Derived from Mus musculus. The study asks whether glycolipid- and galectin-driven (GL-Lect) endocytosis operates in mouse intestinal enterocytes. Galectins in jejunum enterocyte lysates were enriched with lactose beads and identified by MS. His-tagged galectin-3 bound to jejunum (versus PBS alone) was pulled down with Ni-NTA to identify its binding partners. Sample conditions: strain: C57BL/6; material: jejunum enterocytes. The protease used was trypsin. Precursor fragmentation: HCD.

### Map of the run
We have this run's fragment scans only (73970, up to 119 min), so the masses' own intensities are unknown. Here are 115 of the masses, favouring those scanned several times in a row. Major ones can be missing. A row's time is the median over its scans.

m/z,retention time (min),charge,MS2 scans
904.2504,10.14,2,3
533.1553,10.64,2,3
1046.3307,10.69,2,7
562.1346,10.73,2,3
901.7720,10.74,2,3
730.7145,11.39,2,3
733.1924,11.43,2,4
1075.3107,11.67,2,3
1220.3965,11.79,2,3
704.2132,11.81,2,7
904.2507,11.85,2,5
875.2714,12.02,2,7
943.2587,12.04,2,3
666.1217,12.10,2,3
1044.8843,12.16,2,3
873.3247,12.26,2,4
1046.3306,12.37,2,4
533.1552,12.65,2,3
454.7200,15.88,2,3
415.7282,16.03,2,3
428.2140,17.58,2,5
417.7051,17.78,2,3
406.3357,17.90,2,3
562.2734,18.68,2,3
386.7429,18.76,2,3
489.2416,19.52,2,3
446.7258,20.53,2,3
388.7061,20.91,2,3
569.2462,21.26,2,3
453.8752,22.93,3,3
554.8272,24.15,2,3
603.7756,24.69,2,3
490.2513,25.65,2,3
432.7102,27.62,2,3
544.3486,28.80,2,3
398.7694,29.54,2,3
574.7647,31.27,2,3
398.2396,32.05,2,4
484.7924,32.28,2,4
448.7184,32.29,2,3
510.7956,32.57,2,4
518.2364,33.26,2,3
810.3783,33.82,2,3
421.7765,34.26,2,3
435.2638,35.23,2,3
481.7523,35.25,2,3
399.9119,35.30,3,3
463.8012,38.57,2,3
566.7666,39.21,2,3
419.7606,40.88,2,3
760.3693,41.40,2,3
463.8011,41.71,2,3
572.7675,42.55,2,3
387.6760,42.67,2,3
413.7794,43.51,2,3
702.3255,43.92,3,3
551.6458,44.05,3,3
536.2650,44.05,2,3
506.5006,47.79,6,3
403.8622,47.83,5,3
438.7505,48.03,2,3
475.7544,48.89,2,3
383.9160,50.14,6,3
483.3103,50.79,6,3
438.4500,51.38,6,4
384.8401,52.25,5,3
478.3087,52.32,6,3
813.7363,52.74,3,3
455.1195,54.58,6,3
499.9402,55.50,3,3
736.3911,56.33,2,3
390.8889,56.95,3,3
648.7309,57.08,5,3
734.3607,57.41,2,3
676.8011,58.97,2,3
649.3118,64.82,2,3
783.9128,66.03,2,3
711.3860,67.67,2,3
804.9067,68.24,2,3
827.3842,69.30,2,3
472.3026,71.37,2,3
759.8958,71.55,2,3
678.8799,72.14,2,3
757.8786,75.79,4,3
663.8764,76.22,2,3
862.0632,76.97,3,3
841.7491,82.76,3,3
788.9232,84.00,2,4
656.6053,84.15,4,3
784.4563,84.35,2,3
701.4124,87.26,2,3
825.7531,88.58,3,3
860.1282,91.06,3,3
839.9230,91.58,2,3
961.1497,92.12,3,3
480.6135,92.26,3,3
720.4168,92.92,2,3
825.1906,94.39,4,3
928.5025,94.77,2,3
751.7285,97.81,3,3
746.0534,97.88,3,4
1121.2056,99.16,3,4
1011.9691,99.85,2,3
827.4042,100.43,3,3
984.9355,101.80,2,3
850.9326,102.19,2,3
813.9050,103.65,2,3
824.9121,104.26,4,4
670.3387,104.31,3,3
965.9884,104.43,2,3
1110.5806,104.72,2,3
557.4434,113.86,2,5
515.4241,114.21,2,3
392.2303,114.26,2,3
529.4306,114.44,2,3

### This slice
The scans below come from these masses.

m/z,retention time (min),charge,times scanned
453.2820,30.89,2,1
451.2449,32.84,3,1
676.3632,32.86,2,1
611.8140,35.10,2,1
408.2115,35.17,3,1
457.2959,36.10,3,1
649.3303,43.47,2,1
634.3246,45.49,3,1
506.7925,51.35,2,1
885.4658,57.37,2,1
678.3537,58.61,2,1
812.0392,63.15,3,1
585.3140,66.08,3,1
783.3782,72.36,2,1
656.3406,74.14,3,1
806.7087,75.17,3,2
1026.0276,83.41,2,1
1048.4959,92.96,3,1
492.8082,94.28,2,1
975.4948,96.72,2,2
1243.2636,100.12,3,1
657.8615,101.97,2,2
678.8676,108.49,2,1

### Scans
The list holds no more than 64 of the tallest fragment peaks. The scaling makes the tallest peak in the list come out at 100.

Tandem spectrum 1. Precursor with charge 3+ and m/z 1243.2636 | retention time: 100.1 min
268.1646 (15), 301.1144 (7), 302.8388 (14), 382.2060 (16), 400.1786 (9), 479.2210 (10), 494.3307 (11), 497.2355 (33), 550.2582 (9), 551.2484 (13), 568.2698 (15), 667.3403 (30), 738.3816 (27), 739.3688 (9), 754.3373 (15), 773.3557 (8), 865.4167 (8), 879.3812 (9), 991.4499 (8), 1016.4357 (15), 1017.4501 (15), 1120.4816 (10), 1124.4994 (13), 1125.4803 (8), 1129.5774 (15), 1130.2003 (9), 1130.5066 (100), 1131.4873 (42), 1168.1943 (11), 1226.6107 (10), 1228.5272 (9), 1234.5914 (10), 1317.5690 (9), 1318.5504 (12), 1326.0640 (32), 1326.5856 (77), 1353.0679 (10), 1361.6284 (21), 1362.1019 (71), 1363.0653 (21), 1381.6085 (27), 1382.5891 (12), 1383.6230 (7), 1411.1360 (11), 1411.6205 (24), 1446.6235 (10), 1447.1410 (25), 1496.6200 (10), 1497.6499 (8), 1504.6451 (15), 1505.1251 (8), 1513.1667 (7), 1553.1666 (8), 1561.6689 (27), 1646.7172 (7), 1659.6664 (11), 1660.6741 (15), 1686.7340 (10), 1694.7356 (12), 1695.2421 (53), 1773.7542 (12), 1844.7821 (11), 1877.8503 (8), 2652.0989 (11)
Suggested sequence: ILIPGINDAVAPVTDEEHALYDHIDFDMEEFAK
Certainty: 90%
Next best: none
Annotated peaks: 1131.4873 y9, 1326.0640 y22²⁺, 1381.6085 y11, 1361.6284 y23²⁺, 1660.6741 y13 iso1, 1016.4357 y8, 754.3373 y6, 1694.7356 y30²⁺, 1659.6664 y13, 1411.1360 y24²⁺, 494.3307 b5, 1353.0679 y23-NH3²⁺, 1446.6235 y25²⁺, 1496.6200 y12, 1317.5690 y22-NH3²⁺

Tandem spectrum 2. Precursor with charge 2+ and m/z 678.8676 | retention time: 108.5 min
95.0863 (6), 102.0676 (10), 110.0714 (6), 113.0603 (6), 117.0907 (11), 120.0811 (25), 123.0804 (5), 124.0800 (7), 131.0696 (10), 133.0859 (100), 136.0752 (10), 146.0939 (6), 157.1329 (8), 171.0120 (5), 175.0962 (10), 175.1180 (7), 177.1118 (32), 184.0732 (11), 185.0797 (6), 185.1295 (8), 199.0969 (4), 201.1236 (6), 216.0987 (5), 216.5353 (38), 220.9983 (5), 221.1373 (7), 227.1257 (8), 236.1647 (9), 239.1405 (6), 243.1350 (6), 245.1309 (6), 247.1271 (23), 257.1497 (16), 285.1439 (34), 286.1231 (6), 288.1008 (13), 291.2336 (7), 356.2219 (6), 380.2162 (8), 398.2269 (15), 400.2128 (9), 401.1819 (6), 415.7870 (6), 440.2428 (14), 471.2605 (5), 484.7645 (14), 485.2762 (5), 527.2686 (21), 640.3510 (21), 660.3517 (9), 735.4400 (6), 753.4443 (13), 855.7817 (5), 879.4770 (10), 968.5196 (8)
Suggested sequence: [Acetyl]-ELIEIISGAAALD
Certainty: 90%
Next best: none
Annotated peaks: 285.1439 b2, 247.1271 y2, 640.3510 b5, 527.2686 b4, 257.1497 a2, 398.2269 b3, 753.4443 b6, 879.4770 b8-H2O, 380.2162 b3-H2O, 968.5196 b9, 216.0987 int(SGA)

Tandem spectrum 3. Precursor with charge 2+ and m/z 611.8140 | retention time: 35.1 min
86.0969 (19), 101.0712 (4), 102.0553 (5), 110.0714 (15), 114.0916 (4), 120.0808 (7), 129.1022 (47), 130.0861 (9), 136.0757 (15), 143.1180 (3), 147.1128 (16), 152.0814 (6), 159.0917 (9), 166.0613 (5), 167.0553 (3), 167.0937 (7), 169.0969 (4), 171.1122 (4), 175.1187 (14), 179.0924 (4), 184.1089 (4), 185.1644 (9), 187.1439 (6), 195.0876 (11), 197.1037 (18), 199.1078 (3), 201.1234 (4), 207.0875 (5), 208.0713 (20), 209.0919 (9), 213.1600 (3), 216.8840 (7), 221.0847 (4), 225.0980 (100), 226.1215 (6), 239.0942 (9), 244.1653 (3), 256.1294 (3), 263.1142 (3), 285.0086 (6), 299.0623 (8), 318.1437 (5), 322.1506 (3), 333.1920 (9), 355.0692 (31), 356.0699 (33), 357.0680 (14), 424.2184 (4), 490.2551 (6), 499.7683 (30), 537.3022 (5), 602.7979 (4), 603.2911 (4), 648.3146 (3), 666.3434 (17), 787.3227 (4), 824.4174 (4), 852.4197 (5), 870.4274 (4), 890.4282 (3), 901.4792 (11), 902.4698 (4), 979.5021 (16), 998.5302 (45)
Suggested sequence: SHPPTQLEWK
Certainty: 99%
Next best: none
Annotated peaks: 225.0980 b2, 129.1022 y1-H2O, 998.5302 y8, 499.7683 y8²⁺, 86.0969 L/I immonium, 197.1037 a2, 666.3434 int(PPTQLE), 147.1128 y1, 110.0714 H immonium, 901.4792 y7, 333.1920 y2, 159.0917 W immonium, 130.0861 y1-NH3, 537.3022 int(PPTQL), 207.0875 b2-H2O, 102.0553 E immonium, 171.1122 int(PT-CO), 101.0712 Q immonium, 424.2184 int(PPTQ), 890.4282 b8, 648.3146 b6, 322.1506 b3, 199.1078 int(PT)

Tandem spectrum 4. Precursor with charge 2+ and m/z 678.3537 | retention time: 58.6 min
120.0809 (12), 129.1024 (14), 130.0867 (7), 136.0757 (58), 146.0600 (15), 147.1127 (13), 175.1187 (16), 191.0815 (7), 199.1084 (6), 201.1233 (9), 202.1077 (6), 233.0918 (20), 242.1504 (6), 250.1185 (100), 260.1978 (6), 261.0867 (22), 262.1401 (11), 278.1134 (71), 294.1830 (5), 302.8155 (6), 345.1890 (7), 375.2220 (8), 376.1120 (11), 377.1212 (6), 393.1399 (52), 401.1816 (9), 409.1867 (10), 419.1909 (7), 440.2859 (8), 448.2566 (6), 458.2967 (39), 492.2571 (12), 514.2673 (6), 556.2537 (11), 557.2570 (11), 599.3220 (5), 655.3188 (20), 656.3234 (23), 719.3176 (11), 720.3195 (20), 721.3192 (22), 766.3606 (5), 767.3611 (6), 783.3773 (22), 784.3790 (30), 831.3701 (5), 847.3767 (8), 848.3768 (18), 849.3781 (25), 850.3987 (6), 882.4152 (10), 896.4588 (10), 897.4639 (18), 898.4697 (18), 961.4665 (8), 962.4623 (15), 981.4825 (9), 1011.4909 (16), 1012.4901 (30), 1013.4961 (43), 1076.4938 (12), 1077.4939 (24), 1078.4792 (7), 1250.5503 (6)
Suggested sequence: [Acetyl]-GSFKYAWVLDK
Certainty: 40%
Next best: none
Annotated peaks: 136.0757 Y immonium, 129.1024 y1-H2O, 147.1127 y1, 120.0809 F immonium, 262.1401 y2, 882.4152 b7, 981.4825 b8, 375.2220 y3, 130.0867 y1-NH3

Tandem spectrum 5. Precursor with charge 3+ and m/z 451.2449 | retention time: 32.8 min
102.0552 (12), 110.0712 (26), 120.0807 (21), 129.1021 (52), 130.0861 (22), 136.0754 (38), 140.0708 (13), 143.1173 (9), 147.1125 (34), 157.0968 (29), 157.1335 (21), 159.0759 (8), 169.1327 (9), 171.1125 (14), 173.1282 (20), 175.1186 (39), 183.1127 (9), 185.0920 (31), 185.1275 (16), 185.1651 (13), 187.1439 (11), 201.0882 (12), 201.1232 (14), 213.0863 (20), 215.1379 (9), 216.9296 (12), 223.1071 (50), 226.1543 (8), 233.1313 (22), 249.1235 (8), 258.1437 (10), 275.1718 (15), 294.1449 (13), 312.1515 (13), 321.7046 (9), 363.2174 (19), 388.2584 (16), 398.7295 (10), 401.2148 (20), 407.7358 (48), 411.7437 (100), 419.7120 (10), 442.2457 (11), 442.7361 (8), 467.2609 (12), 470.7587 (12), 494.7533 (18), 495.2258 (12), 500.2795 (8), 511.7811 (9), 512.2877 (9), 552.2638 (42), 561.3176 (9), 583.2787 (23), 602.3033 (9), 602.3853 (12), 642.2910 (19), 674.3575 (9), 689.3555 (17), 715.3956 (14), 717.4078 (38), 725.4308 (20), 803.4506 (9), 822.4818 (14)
Suggested sequence: ETVAEPPKVPER
Certainty: 99%
Next best: none
Annotated peaks: 411.7437 y7²⁺, 175.1186 y1, 725.4308 y6, 213.0863 b2-H2O, 401.2148 y3, 363.2174 y6²⁺, 822.4818 y7, 312.1515 b3-H2O, 102.0552 a1, 561.3176 y10²⁺, 512.2877 y9²⁺ iso1, 511.7811 y9²⁺, 500.2795 y4

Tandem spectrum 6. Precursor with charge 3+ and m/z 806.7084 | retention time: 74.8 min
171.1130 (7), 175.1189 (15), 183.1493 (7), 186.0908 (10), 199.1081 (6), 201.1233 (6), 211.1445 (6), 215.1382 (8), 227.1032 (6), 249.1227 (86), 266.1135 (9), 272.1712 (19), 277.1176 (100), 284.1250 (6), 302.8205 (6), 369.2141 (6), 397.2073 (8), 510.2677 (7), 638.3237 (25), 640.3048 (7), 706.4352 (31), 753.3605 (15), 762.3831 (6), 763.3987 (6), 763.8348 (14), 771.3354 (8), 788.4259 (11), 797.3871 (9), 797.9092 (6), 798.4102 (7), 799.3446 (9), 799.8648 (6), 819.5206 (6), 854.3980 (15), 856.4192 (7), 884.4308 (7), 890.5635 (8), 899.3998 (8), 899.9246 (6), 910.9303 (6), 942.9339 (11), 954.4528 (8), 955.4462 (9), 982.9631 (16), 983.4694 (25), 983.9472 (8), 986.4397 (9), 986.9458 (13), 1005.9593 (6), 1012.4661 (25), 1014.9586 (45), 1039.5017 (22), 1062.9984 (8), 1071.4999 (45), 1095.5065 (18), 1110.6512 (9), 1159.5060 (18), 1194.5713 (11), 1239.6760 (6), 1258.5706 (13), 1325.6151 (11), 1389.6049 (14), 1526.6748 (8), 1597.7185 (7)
Suggested sequence: FELGSSSIAHMVM[Oxidation]GTTDQFSTR
Certainty: 99%
Next best: none
Annotated peaks: 277.1176 b2, 249.1227 a2, 1014.9586 y19²⁺, 1071.4999 y20²⁺, 638.3237 y5, 983.4694 y19-CH4SO²⁺ iso1, 1012.4661 y9, 1039.5017 y20-CH4SO²⁺, 1159.5060 y10, 1095.5065 y10-CH4SO, 982.9631 y19-CH4SO²⁺, 753.3605 y6, 854.3980 y7, 175.1189 y1, 1389.6049 y12, 763.8348 y13²⁺, 1258.5706 y11, 986.9458 y18²⁺ iso1, 942.9339 y17²⁺, 1194.5713 y11-CH4SO, 1325.6151 y12-CH4SO, 986.4397 y18²⁺, 955.4462 y8, 799.3446 y14²⁺, 1062.9984 y20-NH3²⁺, 1526.6748 y13, 899.3998 y16²⁺, 954.4528 y18-CH4SO²⁺, 510.2677 y4, 171.1130 int(LG), 1597.7185 y14, 1005.9593 y19-H2O²⁺, 910.9303 y17-CH4SO²⁺, 201.1233 int(SI)

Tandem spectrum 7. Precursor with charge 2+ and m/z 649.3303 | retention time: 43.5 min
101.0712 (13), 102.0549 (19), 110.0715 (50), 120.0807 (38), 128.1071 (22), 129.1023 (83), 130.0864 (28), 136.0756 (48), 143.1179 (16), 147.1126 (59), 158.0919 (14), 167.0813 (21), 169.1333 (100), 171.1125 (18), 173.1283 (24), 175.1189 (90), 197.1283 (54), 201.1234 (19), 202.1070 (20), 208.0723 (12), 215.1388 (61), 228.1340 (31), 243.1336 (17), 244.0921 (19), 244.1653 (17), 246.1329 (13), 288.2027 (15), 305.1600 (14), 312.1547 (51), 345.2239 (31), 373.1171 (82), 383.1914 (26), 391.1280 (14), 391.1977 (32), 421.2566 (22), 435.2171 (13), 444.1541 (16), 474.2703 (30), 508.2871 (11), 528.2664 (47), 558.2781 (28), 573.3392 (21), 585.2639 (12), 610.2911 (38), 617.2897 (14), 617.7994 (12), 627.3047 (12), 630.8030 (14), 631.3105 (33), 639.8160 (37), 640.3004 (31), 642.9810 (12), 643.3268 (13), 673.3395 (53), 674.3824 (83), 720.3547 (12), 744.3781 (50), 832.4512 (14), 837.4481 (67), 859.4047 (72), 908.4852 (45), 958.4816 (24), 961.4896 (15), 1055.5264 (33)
Suggested sequence: EIPVDAPW[Oxidation]QAR
Certainty: 60%
Next best: EIPVDAP[Oxidation]WQAR, probability 10%
Same sequence; the site is what is uncertain.
Annotated peaks, assuming the first: 175.1189 y1, 859.4047 y7, 215.1388 a2, 673.3395 y5, 312.1547 int(PVD), 744.3781 y6, 528.2664 y9²⁺, 1055.5264 y9, 558.2781 y4-H2O, 383.1914 int(PVDA), 958.4816 y8, 102.0549 a1, 243.1336 b2, 158.0919 y1-NH3, 101.0712 Q immonium

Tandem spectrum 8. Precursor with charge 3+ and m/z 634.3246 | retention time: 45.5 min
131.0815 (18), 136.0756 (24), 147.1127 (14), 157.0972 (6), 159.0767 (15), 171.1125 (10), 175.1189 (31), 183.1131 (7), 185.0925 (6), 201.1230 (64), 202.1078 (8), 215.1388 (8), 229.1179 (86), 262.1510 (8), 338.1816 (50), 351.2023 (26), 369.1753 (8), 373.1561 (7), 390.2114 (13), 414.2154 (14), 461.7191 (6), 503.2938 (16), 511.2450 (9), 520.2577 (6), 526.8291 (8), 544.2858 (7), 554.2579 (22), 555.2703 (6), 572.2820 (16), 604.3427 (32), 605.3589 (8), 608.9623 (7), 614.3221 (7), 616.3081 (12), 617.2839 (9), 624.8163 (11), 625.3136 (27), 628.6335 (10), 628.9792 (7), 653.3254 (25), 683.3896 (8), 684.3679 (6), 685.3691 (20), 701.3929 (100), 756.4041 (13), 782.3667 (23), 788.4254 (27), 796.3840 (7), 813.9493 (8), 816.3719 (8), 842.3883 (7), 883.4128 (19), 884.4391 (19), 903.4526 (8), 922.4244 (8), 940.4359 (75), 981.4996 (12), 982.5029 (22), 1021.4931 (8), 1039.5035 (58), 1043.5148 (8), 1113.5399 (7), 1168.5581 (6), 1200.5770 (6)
Suggested sequence: SALYHIAQNDSPTLQSR
Certainty: 99%
Next best: none
Annotated peaks: 701.3929 y6, 604.3427 y5, 175.1189 y1, 788.4254 y7, 351.2023 y6²⁺, 136.0756 Y immonium, 685.3691 b6, 131.0815 a2, 572.2820 b5, 503.2938 y4, 159.0767 b2, 414.2154 int(LYH), 756.4041 b7, 390.2114 y3, 683.3896 y6-H2O, 262.1510 y2, 903.4526 y8, 544.2858 a5, 1113.5399 b10, 1200.5770 b11, 684.3679 y6-NH3

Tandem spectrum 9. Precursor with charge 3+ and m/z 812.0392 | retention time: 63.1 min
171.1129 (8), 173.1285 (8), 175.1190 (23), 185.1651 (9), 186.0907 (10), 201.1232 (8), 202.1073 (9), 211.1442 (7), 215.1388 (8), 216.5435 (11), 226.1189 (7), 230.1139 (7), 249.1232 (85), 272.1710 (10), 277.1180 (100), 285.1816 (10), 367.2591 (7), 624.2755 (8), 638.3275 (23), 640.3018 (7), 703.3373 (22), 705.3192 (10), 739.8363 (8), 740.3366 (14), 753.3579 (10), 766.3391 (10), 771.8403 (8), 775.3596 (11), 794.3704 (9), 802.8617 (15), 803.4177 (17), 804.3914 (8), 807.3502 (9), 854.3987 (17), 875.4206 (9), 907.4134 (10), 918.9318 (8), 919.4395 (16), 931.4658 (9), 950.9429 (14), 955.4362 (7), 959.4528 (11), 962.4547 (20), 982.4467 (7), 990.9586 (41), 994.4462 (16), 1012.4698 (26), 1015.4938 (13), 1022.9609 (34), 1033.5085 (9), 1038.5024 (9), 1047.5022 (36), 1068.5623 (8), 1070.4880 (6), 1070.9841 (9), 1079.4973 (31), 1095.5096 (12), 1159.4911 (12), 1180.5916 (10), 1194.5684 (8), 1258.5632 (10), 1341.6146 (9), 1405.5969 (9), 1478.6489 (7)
Relative to scan 6, the neutral mass is about 15.99 Da heavier. Shared peaks include scan 6's y1, y5, y6, y7, y8, y9, y10 and y11. Shifted by that mass, divided by the ion's charge: that scan's y12 to 1405.5969, y13²⁺ to 771.8403, y14²⁺ to 807.3502, y16²⁺ to 907.4134, y17²⁺ to 950.9429.
Suggested sequence: FELGSSSIAHM[Oxidation]VM[Oxidation]GTTDQFSTR
Certainty: 99%
Next best: none
Annotated peaks: 277.1180 b2, 249.1232 a2, 990.9586 y19-CH4SO²⁺, 1047.5022 y20-CH4SO²⁺, 1022.9609 y19²⁺, 1079.4973 y20²⁺, 1012.4698 y9, 638.3275 y5, 175.1190 y1, 854.3987 y7, 919.4395 y17-CH4SO²⁺ iso1, 994.4462 y18²⁺, 740.3366 b14²⁺, 950.9429 y17²⁺, 1159.4911 y10, 1095.5096 y10-CH4SO, 775.3596 y14-CH4SO²⁺, 753.3579 y6, 1258.5632 y11, 907.4134 y16²⁺, 1070.9841 b20-H2O²⁺, 807.3502 y14²⁺, 1341.6146 y12-CH4SO, 875.4206 y16-CH4SO²⁺, 1405.5969 y12, 201.1232 int(SI), 173.1285 int(SI-CO), 739.8363 y13-CH4SO²⁺, 771.8403 y13²⁺, 1194.5684 y11-CH4SO, 918.9318 y17-CH4SO²⁺, 171.1129 int(LG), 955.4362 y8, 1070.4880 y20-H2O²⁺

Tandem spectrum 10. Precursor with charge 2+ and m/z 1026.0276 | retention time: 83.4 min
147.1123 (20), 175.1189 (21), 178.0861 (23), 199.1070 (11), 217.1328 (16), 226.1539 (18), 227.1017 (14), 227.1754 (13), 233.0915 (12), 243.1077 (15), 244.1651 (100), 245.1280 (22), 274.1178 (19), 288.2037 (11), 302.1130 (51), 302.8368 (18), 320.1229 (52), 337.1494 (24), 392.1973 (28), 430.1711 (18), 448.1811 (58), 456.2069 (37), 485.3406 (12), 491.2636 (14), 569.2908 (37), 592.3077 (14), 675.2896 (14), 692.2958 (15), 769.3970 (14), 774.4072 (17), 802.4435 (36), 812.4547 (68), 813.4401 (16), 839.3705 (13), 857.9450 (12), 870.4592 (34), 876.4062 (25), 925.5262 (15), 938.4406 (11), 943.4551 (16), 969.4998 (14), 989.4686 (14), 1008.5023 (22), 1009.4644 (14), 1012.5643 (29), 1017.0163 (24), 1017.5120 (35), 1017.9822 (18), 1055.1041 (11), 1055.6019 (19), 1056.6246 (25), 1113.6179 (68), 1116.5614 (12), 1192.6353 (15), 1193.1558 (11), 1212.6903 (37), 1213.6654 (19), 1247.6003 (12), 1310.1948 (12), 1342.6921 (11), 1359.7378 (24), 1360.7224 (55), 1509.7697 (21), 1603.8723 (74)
Suggested sequence: [Acetyl]-YNQPFFVTSLPDDKIPK
Certainty: 85%
Next best: none
Annotated peaks: 244.1651 y2, 1603.8723 y14, 812.4547 y7, 1113.6179 y10, 448.1811 b3, 320.1229 b2, 302.1130 b2-H2O, 1212.6903 y11, 569.2908 int(PDDKI), 456.2069 int(PDDK), 802.4435 y14²⁺, 1017.5120 precursor-NH3²⁺, 1012.5643 y9, 392.1973 int(PFF), 1017.0163 precursor-H2O²⁺, 1359.7378 y12, 178.0861 a1, 245.1280 int(PF), 147.1123 y1, 430.1711 b3-H2O, 226.1539 y2-H2O, 217.1328 int(PF-CO), 243.1077 int(NQ), 692.2958 b5, 925.5262 y8, 592.3077 int(PFFVT), 491.2636 int(PFFV), 675.2896 b5-NH3, 839.3705 b6, 857.9450 y15-NH3²⁺, 485.3406 y4, 938.4406 b7

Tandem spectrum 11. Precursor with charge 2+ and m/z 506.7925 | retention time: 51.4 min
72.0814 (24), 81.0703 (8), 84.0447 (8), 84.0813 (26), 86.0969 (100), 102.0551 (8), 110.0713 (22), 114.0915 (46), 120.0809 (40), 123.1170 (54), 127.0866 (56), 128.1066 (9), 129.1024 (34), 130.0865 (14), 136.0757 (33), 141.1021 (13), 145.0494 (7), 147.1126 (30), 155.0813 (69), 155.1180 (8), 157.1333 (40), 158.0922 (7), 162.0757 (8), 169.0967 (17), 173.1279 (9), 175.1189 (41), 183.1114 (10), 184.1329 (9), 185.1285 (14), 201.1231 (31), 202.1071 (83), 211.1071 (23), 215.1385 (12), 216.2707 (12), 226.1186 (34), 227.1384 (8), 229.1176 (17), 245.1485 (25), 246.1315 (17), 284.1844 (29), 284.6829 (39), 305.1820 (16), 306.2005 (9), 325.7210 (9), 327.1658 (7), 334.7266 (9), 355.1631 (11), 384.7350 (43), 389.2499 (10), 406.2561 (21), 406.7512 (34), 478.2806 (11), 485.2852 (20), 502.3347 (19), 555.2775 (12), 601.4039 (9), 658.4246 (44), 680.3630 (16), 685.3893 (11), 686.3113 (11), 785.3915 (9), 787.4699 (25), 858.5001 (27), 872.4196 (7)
Suggested sequence: GPAEGVLTLR
Certainty: 99%
Next best: none
Annotated peaks: 86.0969 L/I immonium, 155.0813 b2, 127.0866 a2, 658.4246 y6, 175.1189 y1, 226.1186 b3, 858.5001 y8, 787.4699 y7, 72.0814 V immonium, 502.3347 y4, 478.2806 y9²⁺, 355.1631 b4, 389.2499 y3, 601.4039 y5, 84.0447 E-H2O immonium, 102.0551 E immonium, 158.0922 y1-NH3, 327.1658 a4

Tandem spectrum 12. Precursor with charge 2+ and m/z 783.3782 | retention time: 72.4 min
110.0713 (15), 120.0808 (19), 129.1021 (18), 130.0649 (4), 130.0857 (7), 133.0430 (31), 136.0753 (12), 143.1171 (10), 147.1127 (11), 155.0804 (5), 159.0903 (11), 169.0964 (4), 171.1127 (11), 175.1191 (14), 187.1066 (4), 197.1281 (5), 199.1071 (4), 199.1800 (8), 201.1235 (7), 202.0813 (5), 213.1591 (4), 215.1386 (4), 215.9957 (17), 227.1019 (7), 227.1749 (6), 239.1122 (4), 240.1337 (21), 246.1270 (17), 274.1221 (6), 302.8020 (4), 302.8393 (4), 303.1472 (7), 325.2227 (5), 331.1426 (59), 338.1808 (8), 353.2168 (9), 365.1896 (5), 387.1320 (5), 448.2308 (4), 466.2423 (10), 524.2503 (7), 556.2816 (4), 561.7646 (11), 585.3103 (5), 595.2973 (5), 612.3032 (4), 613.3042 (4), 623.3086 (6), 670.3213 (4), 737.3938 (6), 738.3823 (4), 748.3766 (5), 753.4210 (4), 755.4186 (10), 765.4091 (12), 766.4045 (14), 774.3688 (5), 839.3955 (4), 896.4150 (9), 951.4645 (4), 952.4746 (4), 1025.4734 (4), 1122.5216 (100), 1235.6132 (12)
Suggested sequence: GIC[Carbamidomethyl]IPEC[Carbamidomethyl]IVGEYR
Certainty: 99%
Next best: none
Annotated peaks: 1122.5216 y9, 331.1426 b3, 133.0430 C(cam) immonium, 246.1270 int(IC[Carbamidomethyl]-CO), 175.1191 y1, 136.0753 Y immonium, 1235.6132 y10, 171.1127 b2, 561.7646 y9²⁺, 143.1171 a2, 896.4150 y7, 338.1808 y2, 227.1019 int(PE), 303.1472 a3, 524.2503 y4, 623.3086 y5, 274.1221 int(IC[Carbamidomethyl]), 774.3688 precursor-H2O²⁺, 387.1320 int(PEC[Carbamidomethyl]), 199.1071 int(PE-CO), 670.3213 b6, 213.1591 int(IV), 1025.4734 y8

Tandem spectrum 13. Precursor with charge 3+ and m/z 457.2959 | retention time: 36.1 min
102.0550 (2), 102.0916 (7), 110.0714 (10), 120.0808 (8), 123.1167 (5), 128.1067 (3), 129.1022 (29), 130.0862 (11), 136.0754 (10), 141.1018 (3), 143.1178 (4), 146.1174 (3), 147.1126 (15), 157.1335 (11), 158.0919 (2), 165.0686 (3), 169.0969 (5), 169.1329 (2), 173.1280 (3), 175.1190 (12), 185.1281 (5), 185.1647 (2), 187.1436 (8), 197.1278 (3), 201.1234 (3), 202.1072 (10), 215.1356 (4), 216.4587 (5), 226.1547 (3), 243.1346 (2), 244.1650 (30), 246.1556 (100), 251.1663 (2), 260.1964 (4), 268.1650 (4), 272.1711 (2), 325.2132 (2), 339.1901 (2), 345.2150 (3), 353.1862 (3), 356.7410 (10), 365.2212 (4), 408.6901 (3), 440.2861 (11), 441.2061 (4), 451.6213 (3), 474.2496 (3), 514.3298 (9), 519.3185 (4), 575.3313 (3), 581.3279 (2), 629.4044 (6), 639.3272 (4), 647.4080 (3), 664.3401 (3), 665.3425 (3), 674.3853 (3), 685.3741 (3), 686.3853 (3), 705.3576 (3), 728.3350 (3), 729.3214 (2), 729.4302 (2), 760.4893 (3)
Suggested sequence: KTLPAVLKSTALK
Certainty: 99%
Next best: none
Annotated peaks: 129.1022 y1-H2O, 147.1126 y1, 130.0862 y1-NH3, 440.2861 b4, 514.3298 y10²⁺, 519.3185 y5, 260.1964 y2, 647.4080 y6, 760.4893 y7, 451.6213 precursor-NH3³⁺

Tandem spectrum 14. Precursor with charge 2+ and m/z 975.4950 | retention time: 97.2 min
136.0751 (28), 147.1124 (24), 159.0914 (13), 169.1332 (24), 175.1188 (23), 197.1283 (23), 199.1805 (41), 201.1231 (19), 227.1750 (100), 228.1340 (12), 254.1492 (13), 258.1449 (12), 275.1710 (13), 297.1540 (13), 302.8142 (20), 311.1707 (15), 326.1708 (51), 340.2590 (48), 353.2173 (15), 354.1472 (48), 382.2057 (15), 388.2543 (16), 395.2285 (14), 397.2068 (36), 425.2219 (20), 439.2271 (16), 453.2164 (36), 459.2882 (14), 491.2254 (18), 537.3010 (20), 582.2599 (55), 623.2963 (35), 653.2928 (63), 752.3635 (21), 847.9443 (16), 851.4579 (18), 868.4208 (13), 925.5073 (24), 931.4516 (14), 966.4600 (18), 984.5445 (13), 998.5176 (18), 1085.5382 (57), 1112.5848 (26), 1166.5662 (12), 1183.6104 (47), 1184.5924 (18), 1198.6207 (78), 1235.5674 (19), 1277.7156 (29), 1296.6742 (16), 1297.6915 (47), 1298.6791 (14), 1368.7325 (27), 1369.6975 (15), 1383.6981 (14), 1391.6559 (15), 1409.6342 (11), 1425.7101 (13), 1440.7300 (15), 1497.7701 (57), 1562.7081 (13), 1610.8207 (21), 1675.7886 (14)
Suggested sequence: C[Pyro-carbamidomethyl]LPVEAVLC[Carbamidomethyl]SEHLALQK
Certainty: 70%
Next best: none
Annotated peaks: 1198.6207 y10, 653.2928 b6, 1085.5382 y9, 1497.7701 y13, 582.2599 b5, 326.1708 int(PVE), 354.1472 b3, 1297.6915 y11, 397.2068 int(PVEA), 453.2164 b4, 1368.7325 y12, 147.1124 y1, 925.5073 y8, 752.3635 b7, 425.2219 a4, 388.2543 y3, 459.2882 y4, 275.1710 y2, 258.1449 y2-NH3

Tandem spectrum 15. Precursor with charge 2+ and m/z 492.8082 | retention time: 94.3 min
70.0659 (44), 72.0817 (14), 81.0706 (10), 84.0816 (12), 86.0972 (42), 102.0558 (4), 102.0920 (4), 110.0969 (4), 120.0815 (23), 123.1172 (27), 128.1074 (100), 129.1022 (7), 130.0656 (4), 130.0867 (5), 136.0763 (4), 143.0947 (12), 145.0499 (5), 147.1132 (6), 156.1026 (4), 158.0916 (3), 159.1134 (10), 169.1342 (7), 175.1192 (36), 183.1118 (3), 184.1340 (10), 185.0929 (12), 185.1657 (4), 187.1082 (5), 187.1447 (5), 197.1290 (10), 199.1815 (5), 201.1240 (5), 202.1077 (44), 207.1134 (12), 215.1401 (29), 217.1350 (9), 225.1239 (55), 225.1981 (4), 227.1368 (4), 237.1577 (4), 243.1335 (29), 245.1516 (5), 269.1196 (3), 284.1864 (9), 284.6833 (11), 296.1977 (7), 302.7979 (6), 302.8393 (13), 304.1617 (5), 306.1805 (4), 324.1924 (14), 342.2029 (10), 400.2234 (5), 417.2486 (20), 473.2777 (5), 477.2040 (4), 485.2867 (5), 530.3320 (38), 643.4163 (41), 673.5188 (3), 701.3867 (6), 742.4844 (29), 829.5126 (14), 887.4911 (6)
Suggested sequence: [Acetyl]-LSVLLLER
Certainty: 90%
Next best: none
Annotated peaks: 128.1074 a1, 225.1239 b2-H2O, 86.0972 L/I immonium, 643.4163 y5, 530.3320 y4, 175.1192 y1, 215.1401 a2, 742.4844 y6, 243.1335 b2, 417.2486 y3, 324.1924 b3-H2O, 72.0817 V immonium, 829.5126 y7, 159.1134 int(SV-CO), 342.2029 b3, 400.2234 y3-NH3, 187.1082 int(SV), 304.1617 y2, 156.1026 b1, 102.0558 E immonium, 158.0916 y1-NH3

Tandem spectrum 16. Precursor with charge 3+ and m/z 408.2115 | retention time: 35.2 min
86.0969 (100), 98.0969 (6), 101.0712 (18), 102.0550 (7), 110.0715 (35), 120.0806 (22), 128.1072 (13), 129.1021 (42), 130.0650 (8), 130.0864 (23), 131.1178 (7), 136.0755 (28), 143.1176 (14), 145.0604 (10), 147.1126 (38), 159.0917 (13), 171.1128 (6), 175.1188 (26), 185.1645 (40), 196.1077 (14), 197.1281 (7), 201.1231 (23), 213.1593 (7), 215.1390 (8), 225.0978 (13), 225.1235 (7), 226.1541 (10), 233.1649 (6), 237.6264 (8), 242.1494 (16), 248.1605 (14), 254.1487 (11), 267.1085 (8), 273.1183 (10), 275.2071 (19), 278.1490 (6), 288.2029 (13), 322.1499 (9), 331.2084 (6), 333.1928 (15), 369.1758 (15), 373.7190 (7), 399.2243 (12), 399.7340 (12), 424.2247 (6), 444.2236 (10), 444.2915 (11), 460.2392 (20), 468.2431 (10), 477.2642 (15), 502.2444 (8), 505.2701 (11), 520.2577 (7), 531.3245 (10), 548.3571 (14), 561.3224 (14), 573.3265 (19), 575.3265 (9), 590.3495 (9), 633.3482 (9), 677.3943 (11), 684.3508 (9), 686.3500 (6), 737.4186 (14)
Same neutral mass as scan 3, in a different charge state and at about the same time. Recurring here: that scan's b2, b3, y1 and y2.
Suggested sequence: SHPPTQLEWK
Certainty: 99%
Next best: none
Annotated peaks: 86.0969 L/I immonium, 129.1021 y1-H2O, 147.1126 y1, 110.0715 H immonium, 130.0864 y1-NH3, 101.0712 Q immonium, 333.1928 y2, 159.0917 W immonium, 225.0978 b2, 444.2236 y3-H2O, 575.3265 y4, 322.1499 b3, 502.2444 b5-H2O, 102.0550 E immonium, 520.2577 b5, 686.3500 y5-NH3

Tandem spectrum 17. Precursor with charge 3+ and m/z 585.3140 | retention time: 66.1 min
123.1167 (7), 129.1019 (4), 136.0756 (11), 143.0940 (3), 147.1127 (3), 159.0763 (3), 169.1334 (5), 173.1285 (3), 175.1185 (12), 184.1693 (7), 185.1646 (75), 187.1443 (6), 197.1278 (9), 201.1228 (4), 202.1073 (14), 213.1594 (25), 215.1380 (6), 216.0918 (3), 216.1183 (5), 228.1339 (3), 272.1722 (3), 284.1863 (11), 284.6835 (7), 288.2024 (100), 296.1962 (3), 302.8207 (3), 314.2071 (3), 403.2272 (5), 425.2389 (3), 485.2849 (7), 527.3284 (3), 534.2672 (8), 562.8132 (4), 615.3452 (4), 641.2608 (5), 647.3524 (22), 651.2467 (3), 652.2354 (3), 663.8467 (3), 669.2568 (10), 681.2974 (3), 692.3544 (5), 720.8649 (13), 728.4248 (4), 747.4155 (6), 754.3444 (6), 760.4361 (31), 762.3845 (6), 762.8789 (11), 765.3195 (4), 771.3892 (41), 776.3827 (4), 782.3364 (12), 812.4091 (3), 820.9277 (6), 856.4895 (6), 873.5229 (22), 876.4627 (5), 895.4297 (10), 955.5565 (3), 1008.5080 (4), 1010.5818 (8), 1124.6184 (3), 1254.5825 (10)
Suggested sequence: IVTGGSDNHLILMDLR
Certainty: 99%
Next best: none
Annotated peaks: 288.2024 y2, 185.1646 a2, 771.3892 y14²⁺, 760.4361 y6, 213.1594 b2, 647.3524 y5, 873.5229 y7, 720.8649 y13²⁺, 175.1185 y1, 762.8789 y14-NH3²⁺, 534.2672 y4, 1010.5818 y8, 820.9277 y15²⁺, 762.3845 y14-H2O²⁺, 856.4895 y7-NH3, 692.3544 y12²⁺, 403.2272 y3, 201.1228 int(VT), 562.8132 y9²⁺, 314.2071 b3, 173.1285 int(VT-CO), 296.1962 b3-H2O, 812.4091 y15-NH3²⁺, 1124.6184 y9, 159.0763 int(TG), 663.8467 y11²⁺

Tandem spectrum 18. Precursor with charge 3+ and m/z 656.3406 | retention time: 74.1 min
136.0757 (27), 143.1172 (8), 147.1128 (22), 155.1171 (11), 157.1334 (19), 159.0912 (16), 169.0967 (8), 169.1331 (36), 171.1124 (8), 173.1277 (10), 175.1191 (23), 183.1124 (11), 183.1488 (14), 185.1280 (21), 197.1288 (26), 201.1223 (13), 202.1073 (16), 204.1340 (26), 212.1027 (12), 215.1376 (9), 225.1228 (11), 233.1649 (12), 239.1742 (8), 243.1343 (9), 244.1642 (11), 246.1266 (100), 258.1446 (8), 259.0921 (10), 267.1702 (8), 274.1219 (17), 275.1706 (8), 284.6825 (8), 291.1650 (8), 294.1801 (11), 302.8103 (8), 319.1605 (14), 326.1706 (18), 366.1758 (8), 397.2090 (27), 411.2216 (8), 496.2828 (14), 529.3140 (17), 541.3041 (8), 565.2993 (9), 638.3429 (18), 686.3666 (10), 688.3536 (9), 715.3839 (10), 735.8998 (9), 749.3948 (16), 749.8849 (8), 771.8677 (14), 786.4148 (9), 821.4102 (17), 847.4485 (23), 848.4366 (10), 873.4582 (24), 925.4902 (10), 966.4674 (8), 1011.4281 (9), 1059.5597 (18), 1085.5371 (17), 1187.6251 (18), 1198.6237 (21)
Suggested sequence: C[Carbamidomethyl]LPVEAVLC[Carbamidomethyl]SEHLALQK
Certainty: 90%
Next best: none
Annotated peaks: 246.1266 a2, 397.2090 int(PVEA), 847.4485 y15²⁺, 147.1128 y1, 1198.6237 y10, 326.1706 int(PVE), 274.1219 b2, 1085.5371 y9, 749.3948 y13²⁺, 565.2993 y15³⁺, 258.1446 y2-NH3, 275.1706 y2

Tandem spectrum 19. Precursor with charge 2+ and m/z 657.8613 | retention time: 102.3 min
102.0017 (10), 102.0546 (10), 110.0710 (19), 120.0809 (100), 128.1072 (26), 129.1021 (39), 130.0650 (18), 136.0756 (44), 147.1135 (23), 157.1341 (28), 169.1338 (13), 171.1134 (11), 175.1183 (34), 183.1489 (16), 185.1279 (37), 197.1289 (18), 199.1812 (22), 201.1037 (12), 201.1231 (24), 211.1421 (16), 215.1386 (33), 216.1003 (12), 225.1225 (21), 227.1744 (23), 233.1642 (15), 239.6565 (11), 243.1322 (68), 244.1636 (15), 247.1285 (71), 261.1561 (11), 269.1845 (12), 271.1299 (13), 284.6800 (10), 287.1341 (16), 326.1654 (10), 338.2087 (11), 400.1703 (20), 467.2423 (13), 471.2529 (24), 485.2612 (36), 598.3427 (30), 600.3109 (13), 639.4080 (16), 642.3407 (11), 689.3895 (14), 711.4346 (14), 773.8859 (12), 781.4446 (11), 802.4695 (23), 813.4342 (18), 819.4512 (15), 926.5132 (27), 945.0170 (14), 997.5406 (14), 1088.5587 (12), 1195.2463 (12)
Against scan 2, this peptide measures about 42.01 Da lighter. Shared peaks include scan 2's y2. Shifted by that mass: scan 2's b2 to 243.1322, b4 to 485.2612, b5 to 598.3427, b6 to 711.4346, b9 to 926.5132.
Suggested sequence: ELIEIISGAAALD
Certainty: 99%
Next best: none
Annotated peaks: 247.1285 y2, 243.1322 b2, 485.2612 b4, 215.1386 a2, 598.3427 b5, 926.5132 b9, 225.1225 b2-H2O, 287.1341 int(SGAA), 711.4346 b6, 997.5406 b10, 467.2423 b4-H2O, 338.2087 b3-H2O, 102.0546 a1

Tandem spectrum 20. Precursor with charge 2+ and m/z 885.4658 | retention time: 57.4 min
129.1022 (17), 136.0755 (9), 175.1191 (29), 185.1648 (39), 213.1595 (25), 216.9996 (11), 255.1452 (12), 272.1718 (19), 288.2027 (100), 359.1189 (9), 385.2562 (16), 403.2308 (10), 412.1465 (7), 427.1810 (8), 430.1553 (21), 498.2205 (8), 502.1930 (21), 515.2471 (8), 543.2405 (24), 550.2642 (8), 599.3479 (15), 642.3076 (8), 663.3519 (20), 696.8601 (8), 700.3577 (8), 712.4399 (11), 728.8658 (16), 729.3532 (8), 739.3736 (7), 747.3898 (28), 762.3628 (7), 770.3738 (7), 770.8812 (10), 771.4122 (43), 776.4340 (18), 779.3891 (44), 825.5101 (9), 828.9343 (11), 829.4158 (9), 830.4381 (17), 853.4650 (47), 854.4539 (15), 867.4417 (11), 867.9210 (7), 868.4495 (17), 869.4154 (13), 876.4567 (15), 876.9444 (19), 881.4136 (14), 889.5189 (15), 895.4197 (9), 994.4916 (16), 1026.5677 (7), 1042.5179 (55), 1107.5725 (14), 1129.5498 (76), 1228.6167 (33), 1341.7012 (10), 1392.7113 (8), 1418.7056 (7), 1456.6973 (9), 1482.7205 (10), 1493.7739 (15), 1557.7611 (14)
Against scan 17, this peptide measures about 16.00 Da heavier. Recurring here: scan 17's b2, y1, y2 and y3. Moved by the same mass: scan 17's y4 to 550.2642, y5 to 663.3519, y6 to 776.4340, y7 to 889.5189, y8 to 1026.5677.
Suggested sequence: IVTGGSDNHLILM[Oxidation]DLR
Certainty: 99%
Next best: none
Annotated peaks: 288.2027 y2, 853.4650 precursor-CH4SO²⁺, 779.3891 y14²⁺, 185.1648 a2, 175.1191 y1, 747.3898 y14-CH4SO²⁺, 213.1595 b2, 663.3519 y5, 876.9444 precursor-NH3²⁺, 776.4340 y6, 994.4916 b10, 728.8658 y13²⁺, 889.5189 y7, 876.4567 precursor-H2O²⁺, 1493.7739 y14-CH4SO, 599.3479 y5-CH4SO, 1557.7611 y14, 1107.5725 b11, 881.4136 b9, 712.4399 y6-CH4SO, 828.9343 y15²⁺, 770.8812 y14-NH3²⁺, 403.2308 y3, 1482.7205 b14, 700.3577 y12²⁺, 550.2642 y4, 1026.5677 y8, 770.3738 y14-H2O²⁺

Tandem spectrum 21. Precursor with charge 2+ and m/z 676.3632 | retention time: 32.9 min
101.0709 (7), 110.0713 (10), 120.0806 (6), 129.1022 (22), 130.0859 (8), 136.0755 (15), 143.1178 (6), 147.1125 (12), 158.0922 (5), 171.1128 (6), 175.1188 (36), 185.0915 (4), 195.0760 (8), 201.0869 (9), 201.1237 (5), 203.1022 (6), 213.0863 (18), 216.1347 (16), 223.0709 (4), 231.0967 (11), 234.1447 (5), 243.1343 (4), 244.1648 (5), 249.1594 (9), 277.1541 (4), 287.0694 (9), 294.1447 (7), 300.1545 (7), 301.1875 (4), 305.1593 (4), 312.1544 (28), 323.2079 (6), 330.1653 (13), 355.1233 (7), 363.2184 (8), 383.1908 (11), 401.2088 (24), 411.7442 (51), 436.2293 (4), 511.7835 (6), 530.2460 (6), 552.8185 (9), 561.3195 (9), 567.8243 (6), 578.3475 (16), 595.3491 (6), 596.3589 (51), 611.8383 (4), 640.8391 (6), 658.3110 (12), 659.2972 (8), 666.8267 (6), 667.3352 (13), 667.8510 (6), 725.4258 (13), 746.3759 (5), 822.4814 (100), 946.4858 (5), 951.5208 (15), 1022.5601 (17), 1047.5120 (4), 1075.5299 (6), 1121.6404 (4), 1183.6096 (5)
The same neutral mass as scan 5, in a different charge state and at about the same time. The peaks in common include scan 5's y1, y6, y6²⁺, y7, y7²⁺, y9²⁺ and y10²⁺.
Suggested sequence: ETVAEPPKVPER
Certainty: 99%
Next best: none
Annotated peaks: 822.4814 y7, 411.7442 y7²⁺, 175.1188 y1, 312.1544 b3-H2O, 213.0863 b2-H2O, 1022.5601 y9, 951.5208 b9, 330.1653 b3, 725.4258 y6, 231.0967 b2, 383.1908 b4-H2O, 201.0869 int(AE), 561.3195 y10²⁺, 363.2184 y6²⁺, 300.1545 int(VAE), 323.2079 int(PPK), 667.8510 precursor-NH3²⁺, 511.7835 y9²⁺, 143.1178 int(VA-CO), 203.1022 a2, 530.2460 b5, 171.1128 int(VA), 201.1237 int(TV), 158.0922 y1-NH3, 611.8383 y11²⁺, 1121.6404 y10

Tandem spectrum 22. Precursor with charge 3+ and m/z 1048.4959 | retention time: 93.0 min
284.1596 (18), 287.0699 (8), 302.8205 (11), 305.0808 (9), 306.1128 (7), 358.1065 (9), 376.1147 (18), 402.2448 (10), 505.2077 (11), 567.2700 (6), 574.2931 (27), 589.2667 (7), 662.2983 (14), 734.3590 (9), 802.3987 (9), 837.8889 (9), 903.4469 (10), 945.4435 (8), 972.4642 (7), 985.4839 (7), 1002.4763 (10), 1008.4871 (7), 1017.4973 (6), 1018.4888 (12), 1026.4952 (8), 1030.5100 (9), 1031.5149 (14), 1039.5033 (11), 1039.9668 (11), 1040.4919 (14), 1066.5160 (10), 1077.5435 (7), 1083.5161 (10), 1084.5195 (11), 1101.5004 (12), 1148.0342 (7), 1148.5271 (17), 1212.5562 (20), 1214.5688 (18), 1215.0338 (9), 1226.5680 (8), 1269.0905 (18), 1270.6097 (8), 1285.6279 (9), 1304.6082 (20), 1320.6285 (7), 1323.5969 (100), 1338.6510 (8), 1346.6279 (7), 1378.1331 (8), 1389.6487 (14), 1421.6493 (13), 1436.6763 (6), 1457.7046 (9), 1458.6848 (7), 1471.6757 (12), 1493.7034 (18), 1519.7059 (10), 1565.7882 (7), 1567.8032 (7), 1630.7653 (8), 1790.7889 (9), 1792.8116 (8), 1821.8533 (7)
Suggested sequence: TTVSM[Oxidation]ALEEYLVC[Carbamidomethyl]HGIPC[Carbamidomethyl]YTLDGDNIR
Certainty: 90%
Next best: none
Annotated peaks: 1323.5969 y11, 574.2931 y5, 1304.6082 y22²⁺, 1212.5562 y20²⁺, 284.1596 b3-H2O, 1269.0905 y21²⁺, 1493.7034 y13, 1148.5271 y19²⁺ iso1, 662.2983 y11²⁺, 1389.6487 y24-CH4SO²⁺, 1421.6493 y24²⁺, 1083.5161 y18²⁺, 1066.5160 y9, 402.2448 y3, 903.4469 y8, 1790.7889 y15, 802.3987 y7, 1630.7653 y14, 945.4435 y16²⁺, 1226.5680 y10, 1378.1331 y23²⁺, 1148.0342 y19²⁺, 589.2667 b6-H2O, 306.1128 int(SM[Oxidation]A), 1436.6763 y12

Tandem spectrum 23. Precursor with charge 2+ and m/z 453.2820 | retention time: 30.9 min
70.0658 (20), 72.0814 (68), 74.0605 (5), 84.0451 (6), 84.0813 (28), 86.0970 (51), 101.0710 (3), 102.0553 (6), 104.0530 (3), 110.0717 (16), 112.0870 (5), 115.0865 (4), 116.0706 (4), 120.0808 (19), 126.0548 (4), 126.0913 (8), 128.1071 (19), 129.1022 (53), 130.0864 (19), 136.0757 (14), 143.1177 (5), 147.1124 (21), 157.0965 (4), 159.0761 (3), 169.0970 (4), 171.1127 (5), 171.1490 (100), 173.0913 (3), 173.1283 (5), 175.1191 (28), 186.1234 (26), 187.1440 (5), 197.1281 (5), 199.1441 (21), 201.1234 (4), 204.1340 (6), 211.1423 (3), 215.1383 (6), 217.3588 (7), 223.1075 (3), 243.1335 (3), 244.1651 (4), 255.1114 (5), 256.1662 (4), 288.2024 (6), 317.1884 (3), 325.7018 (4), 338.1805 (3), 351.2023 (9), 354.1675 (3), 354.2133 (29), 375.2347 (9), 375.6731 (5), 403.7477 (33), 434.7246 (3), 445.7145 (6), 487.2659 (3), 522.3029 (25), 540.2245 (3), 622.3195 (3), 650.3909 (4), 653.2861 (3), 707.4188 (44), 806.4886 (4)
Suggested sequence: VVGKFSIR
Certainty: 99%
Next best: none
Annotated peaks: 171.1490 a2, 72.0814 V immonium, 129.1022 int(VG-CO), 86.0970 L/I immonium, 707.4188 y6, 403.7477 y7²⁺, 354.2133 y6²⁺, 175.1191 y1, 84.0813 K-NH3 immonium, 186.1234 int(GK), 522.3029 y4, 199.1441 b2, 120.0808 F immonium, 375.2347 y3, 288.2024 y2, 112.0870 R-NH3 immonium, 173.1283 int(SI-CO), 325.7018 y5²⁺, 157.0965 int(VG), 806.4886 y7, 201.1234 int(SI), 256.1662 b3, 317.1884 y5-NH3²⁺

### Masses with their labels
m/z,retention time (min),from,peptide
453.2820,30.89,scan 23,VVGKFSIR
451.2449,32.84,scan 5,ETVAEPPKVPER
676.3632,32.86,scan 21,ETVAEPPKVPER
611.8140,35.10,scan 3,SHPPTQLEWK
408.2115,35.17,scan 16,SHPPTQLEWK
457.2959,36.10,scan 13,KTLPAVLKSTALK
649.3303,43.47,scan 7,EIPVDAPW[Oxidation]QAR (uncertain)
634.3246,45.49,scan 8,SALYHIAQNDSPTLQSR
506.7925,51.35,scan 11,GPAEGVLTLR
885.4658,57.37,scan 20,IVTGGSDNHLILM[Oxidation]DLR
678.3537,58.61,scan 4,[Acetyl]-GSFKYAWVLDK (only a guess)
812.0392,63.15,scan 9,FELGSSSIAHM[Oxidation]VM[Oxidation]GTTDQFSTR
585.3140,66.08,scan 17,IVTGGSDNHLILMDLR
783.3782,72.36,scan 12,GIC[Carbamidomethyl]IPEC[Carbamidomethyl]IVGEYR
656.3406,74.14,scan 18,C[Carbamidomethyl]LPVEAVLC[Carbamidomethyl]SEHLALQK
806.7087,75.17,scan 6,FELGSSSIAHMVM[Oxidation]GTTDQFSTR
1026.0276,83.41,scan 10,[Acetyl]-YNQPFFVTSLPDDKIPK
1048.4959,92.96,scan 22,TTVSM[Oxidation]ALEEYLVC[Carbamidomethyl]HGIPC[Carbamidomethyl]YTLDGDNIR
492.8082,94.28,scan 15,[Acetyl]-LSVLLLER
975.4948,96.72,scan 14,C[Pyro-carbamidomethyl]LPVEAVLC[Carbamidomethyl]SEHLALQK (uncertain)
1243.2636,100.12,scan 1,ILIPGINDAVAPVTDEEHALYDHIDFDMEEFAK
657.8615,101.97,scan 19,ELIEIISGAAALD
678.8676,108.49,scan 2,[Acetyl]-ELIEIISGAAALD